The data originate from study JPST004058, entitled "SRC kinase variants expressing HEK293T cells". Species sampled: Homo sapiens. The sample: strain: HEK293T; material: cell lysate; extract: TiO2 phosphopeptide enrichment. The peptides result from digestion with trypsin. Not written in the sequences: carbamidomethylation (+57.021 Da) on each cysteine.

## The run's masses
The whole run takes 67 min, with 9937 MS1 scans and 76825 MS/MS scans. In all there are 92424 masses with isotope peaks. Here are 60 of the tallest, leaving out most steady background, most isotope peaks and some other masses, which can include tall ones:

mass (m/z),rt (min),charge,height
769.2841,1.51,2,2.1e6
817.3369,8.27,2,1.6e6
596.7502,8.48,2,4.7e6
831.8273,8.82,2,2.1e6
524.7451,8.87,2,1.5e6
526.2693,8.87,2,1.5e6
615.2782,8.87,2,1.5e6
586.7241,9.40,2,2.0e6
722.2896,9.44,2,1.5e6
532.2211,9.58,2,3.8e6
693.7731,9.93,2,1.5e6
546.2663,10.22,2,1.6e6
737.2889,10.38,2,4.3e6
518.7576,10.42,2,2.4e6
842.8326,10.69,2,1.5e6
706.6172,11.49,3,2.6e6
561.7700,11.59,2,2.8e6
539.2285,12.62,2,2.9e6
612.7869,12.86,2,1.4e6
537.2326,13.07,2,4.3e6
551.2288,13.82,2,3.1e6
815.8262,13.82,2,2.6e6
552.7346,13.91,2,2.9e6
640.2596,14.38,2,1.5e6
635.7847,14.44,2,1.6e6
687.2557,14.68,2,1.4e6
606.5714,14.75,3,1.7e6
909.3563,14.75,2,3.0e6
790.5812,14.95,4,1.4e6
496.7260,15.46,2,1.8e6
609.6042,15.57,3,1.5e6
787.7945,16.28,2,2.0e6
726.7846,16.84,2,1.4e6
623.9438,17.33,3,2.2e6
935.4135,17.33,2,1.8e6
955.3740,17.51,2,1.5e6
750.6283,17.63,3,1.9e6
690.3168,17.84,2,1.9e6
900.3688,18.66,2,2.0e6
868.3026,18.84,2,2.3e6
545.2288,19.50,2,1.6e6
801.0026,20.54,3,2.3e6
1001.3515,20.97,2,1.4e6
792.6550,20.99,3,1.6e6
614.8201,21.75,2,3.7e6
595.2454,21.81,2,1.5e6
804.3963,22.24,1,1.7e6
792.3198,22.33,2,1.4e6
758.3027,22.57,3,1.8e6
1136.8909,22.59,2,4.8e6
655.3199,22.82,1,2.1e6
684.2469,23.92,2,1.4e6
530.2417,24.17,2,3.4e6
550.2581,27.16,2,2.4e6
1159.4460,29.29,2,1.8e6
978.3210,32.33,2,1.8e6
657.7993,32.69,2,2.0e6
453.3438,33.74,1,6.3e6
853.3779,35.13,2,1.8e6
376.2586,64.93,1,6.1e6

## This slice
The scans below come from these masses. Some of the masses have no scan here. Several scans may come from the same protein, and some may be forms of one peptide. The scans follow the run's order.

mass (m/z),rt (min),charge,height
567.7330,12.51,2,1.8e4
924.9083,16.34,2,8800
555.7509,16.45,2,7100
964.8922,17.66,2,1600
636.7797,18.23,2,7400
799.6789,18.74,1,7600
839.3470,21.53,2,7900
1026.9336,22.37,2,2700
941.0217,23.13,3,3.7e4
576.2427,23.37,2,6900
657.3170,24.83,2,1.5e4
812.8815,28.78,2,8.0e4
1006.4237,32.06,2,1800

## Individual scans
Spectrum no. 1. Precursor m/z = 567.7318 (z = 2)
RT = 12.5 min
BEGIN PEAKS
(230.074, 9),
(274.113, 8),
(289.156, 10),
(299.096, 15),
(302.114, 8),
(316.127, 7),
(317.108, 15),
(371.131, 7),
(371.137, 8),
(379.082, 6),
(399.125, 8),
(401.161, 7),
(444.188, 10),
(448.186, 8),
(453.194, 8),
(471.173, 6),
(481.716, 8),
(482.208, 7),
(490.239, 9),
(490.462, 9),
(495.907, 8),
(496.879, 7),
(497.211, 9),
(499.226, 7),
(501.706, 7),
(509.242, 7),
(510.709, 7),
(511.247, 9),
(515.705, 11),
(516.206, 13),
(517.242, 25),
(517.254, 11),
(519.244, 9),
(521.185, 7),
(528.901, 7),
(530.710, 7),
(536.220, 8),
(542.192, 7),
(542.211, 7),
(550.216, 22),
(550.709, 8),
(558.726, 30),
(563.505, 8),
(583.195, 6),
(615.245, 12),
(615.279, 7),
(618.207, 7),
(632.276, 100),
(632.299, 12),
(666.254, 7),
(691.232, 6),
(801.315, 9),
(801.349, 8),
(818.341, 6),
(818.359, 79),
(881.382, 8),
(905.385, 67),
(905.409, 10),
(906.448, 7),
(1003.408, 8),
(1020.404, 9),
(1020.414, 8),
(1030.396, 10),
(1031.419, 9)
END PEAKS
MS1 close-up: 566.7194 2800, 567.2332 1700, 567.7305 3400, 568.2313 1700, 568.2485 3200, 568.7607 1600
Annotated peaks:
mz,ion
289.156,y2
517.242,y4
632.276,y5
818.359,y6
905.385,y7
453.194,y7^2
1020.414,y8
510.709,y8^2
230.074,b2
317.108,b3
618.207,b5
615.245,y5-NH3
801.315,y6-NH3
401.161,y6-NH3^2
444.188,y7-H2O^2
501.706,y8-H2O^2
299.096,b3-H2O
558.726,parent-H2O^2
302.114,WD internal
First choice: NDSWDNNNR - 99%

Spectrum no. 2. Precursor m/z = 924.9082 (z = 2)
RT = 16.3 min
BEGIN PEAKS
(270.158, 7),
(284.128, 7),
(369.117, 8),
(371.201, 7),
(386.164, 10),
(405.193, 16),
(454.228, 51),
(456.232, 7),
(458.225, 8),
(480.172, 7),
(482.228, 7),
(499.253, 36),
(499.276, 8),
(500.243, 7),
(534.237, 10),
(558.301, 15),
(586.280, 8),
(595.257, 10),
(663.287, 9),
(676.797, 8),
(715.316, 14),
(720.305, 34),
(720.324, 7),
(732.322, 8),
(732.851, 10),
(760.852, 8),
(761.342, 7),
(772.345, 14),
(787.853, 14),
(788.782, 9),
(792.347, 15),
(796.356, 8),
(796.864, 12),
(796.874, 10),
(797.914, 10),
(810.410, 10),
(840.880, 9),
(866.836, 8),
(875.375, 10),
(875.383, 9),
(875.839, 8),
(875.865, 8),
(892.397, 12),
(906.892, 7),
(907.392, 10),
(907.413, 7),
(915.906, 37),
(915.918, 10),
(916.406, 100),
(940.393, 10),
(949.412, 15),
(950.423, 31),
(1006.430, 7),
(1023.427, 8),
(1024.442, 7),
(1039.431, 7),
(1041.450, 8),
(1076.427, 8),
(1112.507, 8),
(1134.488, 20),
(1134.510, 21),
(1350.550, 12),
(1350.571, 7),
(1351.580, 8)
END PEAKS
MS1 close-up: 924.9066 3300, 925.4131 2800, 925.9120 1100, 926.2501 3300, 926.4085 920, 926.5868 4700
Annotated peaks:
mz,ion
405.193,y3
534.237,y4
663.287,y5
720.305,y6
892.397,y8
949.412,y9
1134.488,y11
1350.571,y13
732.322,y14^2
760.852,y15^2
796.356,y16^2
386.164,b4
499.253,b5
586.280,b6
715.316,b7
772.345,b8
875.375,y8-NH3
787.853,y16-NH3^2
482.228,b5-NH3
940.393,b10-NH3
1041.450,b11-NH3
1112.507,b12-NH3
915.906,parent-H2O^2
916.406,parent-NH3^2
796.864,y16^2 iso1
1351.580,y13 iso1
First choice: QEAGISEGQGTAGEEEEK - 99%

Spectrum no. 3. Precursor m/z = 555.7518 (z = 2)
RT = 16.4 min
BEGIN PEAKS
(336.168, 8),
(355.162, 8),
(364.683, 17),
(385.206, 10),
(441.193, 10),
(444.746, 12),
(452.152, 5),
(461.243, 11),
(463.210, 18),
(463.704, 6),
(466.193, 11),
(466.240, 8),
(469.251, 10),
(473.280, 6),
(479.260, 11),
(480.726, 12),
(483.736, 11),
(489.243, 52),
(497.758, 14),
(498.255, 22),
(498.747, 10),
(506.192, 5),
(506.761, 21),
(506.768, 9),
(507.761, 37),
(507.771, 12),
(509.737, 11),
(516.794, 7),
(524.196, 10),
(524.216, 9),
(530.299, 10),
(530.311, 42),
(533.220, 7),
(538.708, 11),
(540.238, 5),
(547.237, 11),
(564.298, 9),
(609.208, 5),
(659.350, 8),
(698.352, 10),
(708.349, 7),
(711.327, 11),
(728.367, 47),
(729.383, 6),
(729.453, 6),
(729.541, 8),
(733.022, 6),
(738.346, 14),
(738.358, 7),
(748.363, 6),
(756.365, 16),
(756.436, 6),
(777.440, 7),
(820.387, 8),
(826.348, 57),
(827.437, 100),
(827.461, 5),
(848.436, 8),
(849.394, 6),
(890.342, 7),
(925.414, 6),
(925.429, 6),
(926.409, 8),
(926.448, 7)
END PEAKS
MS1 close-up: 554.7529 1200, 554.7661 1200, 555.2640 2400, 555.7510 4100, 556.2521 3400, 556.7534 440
Annotated peaks:
mz,ion
473.280,y4
530.299,y5
659.350,y6
826.348,y7
925.414,y8
463.210,y8^2
452.152,b4
728.367,y7-H3PO4
364.683,y7-H3PO4^2
827.437,y8-H3PO4
540.238,b6-H3PO4
506.761,parent-H3PO4^2
547.237,parent-NH3^2
First choice: GQVS(+79.97)EGGQLR - 99%

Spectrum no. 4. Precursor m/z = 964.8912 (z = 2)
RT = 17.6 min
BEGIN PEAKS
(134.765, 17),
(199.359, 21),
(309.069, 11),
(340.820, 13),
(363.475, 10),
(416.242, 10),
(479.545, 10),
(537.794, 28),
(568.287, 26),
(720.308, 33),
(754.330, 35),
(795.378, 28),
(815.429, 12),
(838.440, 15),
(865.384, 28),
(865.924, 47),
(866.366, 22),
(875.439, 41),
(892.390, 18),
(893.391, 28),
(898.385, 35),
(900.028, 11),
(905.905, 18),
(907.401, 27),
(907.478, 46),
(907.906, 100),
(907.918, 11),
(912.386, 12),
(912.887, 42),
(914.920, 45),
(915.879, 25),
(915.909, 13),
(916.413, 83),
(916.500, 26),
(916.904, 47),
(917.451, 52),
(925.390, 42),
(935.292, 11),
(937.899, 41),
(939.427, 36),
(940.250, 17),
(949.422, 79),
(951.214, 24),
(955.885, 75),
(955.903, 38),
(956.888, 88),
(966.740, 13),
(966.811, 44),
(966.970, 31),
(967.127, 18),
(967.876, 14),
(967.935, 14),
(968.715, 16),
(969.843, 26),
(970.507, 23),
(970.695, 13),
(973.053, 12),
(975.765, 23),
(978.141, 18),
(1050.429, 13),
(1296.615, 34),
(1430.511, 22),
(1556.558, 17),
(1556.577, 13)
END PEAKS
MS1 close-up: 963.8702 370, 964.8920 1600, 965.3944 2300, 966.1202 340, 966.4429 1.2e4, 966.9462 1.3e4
Against scan 2, this peptide measures about 79.97 Da heavier. Recurring here: that scan's y6, y8 and y9. Moved by the same mass: that scan's y13 to 1430.511.
Annotated peaks:
mz,ion
720.308,y6
892.390,y8
949.422,y9
1430.511,y13
754.330,b8-H3PO4
939.427,b10-H3PO4
915.909,parent-H3PO4^2
955.885,parent-H2O^2
First choice: QEAGIS(+79.97)EGQGTAGEEEEK - 90%

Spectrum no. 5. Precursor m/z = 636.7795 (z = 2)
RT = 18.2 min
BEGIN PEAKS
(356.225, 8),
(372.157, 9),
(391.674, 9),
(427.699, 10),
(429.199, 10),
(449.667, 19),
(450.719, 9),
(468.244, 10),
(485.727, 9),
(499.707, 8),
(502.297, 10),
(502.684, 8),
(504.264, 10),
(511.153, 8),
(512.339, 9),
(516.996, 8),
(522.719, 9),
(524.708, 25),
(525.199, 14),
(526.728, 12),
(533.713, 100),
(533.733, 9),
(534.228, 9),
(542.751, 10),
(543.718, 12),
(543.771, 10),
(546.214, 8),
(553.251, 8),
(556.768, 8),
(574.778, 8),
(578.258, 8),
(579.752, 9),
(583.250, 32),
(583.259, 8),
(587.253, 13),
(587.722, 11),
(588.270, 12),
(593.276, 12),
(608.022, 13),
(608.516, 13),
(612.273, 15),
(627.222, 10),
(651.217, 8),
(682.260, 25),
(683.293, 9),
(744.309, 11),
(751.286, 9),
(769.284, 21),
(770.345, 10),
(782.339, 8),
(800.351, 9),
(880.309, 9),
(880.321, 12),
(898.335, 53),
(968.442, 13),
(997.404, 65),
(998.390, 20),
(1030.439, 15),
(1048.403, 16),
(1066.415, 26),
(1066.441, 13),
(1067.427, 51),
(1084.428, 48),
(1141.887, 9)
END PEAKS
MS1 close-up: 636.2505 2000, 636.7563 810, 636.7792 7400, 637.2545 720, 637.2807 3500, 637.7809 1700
Annotated peaks:
mz,ion
504.264,y5
682.260,b7
769.284,b8
898.335,b9
449.667,b9^2
997.404,b10
1084.428,b11
751.286,b8-H2O
800.351,b9-H3PO4
880.321,b9-H2O
1066.415,b11-H2O
533.713,b11-H2O^2
583.250,b12-H2O^2
First choice: KGSS(+79.97)GNASEVSVA - 30%; alternatively KGS(+79.97)SGNASEVSVA - 25%; alternatively other - 45%
Same sequence; the site is what is uncertain.

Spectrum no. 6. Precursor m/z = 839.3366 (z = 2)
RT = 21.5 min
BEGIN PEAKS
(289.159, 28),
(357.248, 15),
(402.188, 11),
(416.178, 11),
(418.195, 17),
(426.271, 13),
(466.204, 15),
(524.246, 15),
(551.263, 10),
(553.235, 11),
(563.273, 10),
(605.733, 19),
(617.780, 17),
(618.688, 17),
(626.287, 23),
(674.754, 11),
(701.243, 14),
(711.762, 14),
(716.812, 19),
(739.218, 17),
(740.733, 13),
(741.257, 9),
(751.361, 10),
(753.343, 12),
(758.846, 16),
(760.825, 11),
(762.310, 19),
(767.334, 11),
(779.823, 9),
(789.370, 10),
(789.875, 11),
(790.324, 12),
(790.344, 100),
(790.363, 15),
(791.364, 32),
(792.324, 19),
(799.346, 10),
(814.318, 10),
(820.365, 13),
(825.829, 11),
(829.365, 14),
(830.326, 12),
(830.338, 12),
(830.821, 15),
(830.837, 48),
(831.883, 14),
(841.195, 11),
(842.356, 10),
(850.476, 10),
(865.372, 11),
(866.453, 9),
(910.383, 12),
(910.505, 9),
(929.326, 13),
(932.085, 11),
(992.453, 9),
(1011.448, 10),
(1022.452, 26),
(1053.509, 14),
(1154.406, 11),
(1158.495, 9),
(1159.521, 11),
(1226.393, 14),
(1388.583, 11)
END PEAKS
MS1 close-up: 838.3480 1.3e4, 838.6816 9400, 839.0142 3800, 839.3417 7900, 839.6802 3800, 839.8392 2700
Annotated peaks:
mz,ion
357.248,y3
524.246,y4
865.372,y7
674.754,y10^2
1154.406,b9
426.271,y4-H3PO4
830.338,b7-H3PO4
790.344,parent-H3PO4^2
830.326,parent-H2O^2
830.821,parent-NH3^2
First choice: SLECRS(+79.97)DPES(+79.97)PIK - 80%; alternatively S(+79.97)LECRSDPES(+79.97)PIK - 5%
Same sequence; the site is what is uncertain.

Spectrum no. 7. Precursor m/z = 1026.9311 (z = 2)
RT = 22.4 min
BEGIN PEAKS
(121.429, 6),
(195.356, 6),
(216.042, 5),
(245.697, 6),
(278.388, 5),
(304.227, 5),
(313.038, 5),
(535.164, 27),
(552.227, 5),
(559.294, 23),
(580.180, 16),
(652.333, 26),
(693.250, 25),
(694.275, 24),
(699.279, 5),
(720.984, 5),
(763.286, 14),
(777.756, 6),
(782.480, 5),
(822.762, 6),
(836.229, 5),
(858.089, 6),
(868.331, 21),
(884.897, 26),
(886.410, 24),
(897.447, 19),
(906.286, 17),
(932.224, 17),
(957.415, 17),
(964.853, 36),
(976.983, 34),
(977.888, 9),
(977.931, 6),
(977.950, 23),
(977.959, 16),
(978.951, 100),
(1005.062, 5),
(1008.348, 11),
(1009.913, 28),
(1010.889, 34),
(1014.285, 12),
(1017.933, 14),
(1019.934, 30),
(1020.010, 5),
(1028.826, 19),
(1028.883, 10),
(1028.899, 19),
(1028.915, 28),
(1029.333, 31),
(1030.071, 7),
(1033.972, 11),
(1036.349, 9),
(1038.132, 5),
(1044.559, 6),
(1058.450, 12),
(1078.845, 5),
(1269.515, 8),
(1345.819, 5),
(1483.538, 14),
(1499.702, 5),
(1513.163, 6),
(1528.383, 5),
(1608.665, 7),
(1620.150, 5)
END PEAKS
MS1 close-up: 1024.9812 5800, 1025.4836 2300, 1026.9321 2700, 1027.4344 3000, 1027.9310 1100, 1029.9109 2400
Annotated peaks:
mz,ion
652.333,y6
897.447,y9
886.410,y18^2
580.180,b5
693.250,b6
1058.450,b11-H3PO4
1483.538,b15-NH3
977.950,parent-H3PO4^2
1017.933,parent-H2O^2
First choice: NS(+79.97)PSNLSSSSDTGSVGGTYR - 85%; alternatively other - 15%

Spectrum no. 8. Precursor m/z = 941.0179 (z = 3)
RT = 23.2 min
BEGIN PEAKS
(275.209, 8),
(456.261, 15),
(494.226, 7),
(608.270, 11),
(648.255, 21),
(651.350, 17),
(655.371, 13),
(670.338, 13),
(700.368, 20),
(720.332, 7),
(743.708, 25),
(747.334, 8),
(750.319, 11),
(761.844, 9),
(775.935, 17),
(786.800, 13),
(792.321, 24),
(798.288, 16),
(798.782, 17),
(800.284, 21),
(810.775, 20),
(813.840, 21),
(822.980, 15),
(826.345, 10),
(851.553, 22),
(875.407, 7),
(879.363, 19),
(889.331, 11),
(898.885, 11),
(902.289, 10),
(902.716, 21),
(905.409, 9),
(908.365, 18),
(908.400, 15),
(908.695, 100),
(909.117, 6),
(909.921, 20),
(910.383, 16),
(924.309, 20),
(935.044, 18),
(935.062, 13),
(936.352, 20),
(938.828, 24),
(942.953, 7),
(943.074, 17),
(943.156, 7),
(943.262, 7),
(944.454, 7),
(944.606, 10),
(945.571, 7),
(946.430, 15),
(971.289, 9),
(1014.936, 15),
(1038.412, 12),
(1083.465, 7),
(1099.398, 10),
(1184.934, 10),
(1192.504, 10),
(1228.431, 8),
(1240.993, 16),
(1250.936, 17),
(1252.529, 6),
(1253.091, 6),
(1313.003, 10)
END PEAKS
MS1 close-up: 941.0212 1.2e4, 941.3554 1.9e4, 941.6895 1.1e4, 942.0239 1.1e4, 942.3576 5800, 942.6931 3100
Annotated peaks:
mz,ion
494.226,y4
720.332,y6
946.430,y8
1099.398,b9
1228.431,b10
889.331,b15-H3PO4^2
908.365,parent-H3PO4^3
First choice: RCQTAEADS(+79.97)ES(+79.97)DHEVPEPESEMK - 40%; alternatively RCQT(+79.97)AEADSES(+79.97)DHEVPEPESEMK - 20%; alternatively other - 40%
Same sequence; the site is what is uncertain.

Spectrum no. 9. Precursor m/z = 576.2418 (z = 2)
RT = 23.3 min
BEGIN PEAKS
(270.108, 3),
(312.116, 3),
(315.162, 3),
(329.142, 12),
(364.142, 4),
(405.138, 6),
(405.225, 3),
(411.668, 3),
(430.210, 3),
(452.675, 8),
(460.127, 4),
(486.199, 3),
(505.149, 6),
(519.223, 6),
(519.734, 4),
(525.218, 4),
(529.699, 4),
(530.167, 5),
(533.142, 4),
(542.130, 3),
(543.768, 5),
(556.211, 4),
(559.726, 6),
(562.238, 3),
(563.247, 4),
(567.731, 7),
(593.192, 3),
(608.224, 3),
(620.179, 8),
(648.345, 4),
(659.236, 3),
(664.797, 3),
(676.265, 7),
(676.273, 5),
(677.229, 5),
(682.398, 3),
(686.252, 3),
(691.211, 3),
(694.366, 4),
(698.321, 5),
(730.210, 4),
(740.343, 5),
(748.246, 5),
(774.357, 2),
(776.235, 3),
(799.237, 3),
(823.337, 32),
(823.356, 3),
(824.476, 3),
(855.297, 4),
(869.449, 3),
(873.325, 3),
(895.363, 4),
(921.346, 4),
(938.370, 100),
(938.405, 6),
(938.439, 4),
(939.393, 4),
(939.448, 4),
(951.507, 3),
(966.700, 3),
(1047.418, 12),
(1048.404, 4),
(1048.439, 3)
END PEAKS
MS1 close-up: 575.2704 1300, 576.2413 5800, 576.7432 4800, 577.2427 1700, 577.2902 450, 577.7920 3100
Annotated peaks:
mz,ion
562.238,y4
676.273,y5
823.337,y6
938.370,y7
519.223,y8^2
329.142,b3
659.236,y5-NH3
921.346,y7-NH3
312.116,b3-NH3
567.731,parent-NH3^2
505.149,FNY(+79.97) internal
530.167,NY(+79.97)AT internal
620.179,DFNY(+79.97) internal
First choice: NVDFNY(+79.97)ATK - 98%

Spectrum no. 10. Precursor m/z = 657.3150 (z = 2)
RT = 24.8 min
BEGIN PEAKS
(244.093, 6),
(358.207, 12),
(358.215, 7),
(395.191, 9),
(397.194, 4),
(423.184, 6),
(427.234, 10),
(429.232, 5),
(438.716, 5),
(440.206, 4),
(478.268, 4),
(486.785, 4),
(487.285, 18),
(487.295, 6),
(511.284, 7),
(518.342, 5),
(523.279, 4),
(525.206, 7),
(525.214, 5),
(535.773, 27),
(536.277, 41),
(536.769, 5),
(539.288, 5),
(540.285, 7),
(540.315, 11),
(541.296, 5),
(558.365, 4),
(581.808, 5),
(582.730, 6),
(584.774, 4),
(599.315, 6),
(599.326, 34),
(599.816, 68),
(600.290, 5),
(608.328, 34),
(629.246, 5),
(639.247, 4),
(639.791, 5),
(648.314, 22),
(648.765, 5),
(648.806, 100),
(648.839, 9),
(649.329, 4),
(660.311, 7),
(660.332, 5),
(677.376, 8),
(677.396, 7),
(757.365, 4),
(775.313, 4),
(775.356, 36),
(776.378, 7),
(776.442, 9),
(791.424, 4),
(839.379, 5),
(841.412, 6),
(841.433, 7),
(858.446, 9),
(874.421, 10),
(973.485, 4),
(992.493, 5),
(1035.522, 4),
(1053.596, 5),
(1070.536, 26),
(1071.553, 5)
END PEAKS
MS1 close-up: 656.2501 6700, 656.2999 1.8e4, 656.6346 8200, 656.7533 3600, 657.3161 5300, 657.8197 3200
Annotated peaks:
mz,ion
358.207,y3
525.206,y4
775.356,y6
874.421,y7
973.485,y8
1070.536,y9
535.773,y9^2
244.093,b2
440.206,b4
539.288,b5
427.234,y4-H3PO4
540.315,y5-H3PO4
677.376,y6-H3PO4
776.442,y7-H3PO4
486.785,y9-H3PO4^2
584.774,y10-NH3^2
423.184,b4-NH3
858.446,b8-H3PO4
511.284,a5
608.328,parent-H3PO4^2
648.314,parent-H2O^2
648.806,parent-NH3^2
First choice: QDPVVHLS(+79.97)PNK - 99%

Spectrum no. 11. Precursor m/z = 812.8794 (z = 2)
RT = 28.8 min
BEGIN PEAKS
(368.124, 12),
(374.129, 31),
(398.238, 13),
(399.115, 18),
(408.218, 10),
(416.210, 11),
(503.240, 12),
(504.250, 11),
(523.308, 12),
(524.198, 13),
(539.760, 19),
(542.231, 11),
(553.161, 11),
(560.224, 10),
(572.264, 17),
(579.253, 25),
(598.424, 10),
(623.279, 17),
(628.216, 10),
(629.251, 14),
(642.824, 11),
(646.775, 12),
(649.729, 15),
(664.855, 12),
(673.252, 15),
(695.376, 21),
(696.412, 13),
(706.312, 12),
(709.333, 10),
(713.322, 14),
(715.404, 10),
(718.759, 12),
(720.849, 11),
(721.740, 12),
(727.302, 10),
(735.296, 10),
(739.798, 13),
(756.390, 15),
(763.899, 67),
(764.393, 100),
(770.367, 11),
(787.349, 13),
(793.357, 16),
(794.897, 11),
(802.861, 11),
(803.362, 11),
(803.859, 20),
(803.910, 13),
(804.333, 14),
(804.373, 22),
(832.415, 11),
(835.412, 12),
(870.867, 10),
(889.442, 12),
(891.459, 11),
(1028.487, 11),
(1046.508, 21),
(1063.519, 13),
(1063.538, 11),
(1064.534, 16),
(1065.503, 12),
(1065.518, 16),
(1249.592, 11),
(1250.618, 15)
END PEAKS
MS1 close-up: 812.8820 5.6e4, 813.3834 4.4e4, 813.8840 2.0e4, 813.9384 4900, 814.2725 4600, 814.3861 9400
Annotated peaks:
mz,ion
579.253,y5
832.415,y7
720.849,y12^2
793.357,b7
1046.508,b9
408.218,b4-H2O
695.376,b7-H3PO4
1028.487,b9-H2O
523.308,b10-H3PO4^2
763.899,parent-H3PO4^2
804.373,parent-NH3^2
368.124,SLS(+79.97) internal
First choice: SPQLSLS(+79.97)PRPAS(+79.97)PK - 35%; alternatively S(+79.97)PQLSLSPRPAS(+79.97)PK - 15%; alternatively SPQLS(+79.97)LSPRPAS(+79.97)PK - 5%; alternatively other - 45%
Same sequence; the site is what is uncertain.

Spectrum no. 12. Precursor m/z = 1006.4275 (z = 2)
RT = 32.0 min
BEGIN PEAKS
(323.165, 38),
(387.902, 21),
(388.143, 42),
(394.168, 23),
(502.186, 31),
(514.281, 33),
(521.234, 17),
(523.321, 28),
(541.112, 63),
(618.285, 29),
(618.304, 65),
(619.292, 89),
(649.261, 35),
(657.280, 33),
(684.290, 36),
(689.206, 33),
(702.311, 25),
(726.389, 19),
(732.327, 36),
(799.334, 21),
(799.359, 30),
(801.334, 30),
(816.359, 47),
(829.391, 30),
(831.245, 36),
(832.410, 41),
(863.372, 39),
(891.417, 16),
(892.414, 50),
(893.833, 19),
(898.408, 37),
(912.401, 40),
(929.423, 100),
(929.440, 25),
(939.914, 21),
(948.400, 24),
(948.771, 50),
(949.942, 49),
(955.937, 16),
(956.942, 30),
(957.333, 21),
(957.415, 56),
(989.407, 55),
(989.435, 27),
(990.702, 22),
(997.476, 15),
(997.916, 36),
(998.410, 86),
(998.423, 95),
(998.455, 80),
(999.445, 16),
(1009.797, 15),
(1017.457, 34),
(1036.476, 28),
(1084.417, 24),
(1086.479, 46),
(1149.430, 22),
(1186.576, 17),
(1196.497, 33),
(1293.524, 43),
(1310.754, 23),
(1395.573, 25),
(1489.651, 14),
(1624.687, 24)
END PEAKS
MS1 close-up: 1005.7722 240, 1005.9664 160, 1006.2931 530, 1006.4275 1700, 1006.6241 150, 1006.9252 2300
Annotated peaks:
mz,ion
521.234,y4
618.285,y5
732.327,y6
829.391,y7
1196.497,y10
1624.687,y14
863.372,y15^2
388.143,b4
502.186,b5
702.311,b7
816.359,b8
929.440,b9
898.408,y8-H2O
1293.524,y11-NH3
939.914,y17-H2O^2
684.290,b7-H2O
912.401,b9-NH3
998.455,b10-H3PO4
957.415,parent-H3PO4^2
997.916,parent-NH3^2
First choice: N(+0.98)GNTNSLNLS(+79.97)SPNPMENK - 70%; alternatively NGN(+0.98)TNSLNLS(+79.97)SPNPMENK - 15%; alternatively other - 15%

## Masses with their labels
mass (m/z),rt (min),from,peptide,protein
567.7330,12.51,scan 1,NDSWDNNNR,TNRC6B
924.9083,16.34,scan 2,QEAGISEGQGTAGEEEEK,DENR
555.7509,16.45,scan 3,GQVS(+79.97)EGGQLR,SNX27
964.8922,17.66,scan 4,QEAGIS(+79.97)EGQGTAGEEEEK,DENR
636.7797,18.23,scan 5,KGSS(+79.97)GNASEVSVA (only a guess),"SPECC1L, if the peptide is right"
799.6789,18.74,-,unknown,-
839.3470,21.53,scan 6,SLECRS(+79.97)DPES(+79.97)PIK (site uncertain),EHBP1
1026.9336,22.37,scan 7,NS(+79.97)PSNLSSSSDTGSVGGTYR,SIPA1L1
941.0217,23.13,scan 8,RCQTAEADS(+79.97)ES(+79.97)DHEVPEPESEMK (only a guess),"NCAPG, if the peptide is right"
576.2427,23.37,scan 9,NVDFNY(+79.97)ATK,ATXN2L
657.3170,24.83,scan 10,QDPVVHLS(+79.97)PNK,SIPA1L1
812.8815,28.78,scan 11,SPQLSLS(+79.97)PRPAS(+79.97)PK (only a guess),"WIZ, if the peptide is right"
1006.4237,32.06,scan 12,N(+0.98)GNTNSLNLS(+79.97)SPNPMENK (uncertain),TNRC6B

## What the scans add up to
- Scans 1 and 12: 2 peptides of Trinucleotide repeat-containing gene 6B protein (TNRC6B, Q9UPQ9). These scans cover residues 375-392 and 470-478 of its 1833 residues.
- Scans 7 and 10: 2 peptides of Signal-induced proliferation-associated 1-like protein 1 (SIPA1L1, O43166). These scans cover residues 1148-1167 and 1263-1273 of its 1804 residues.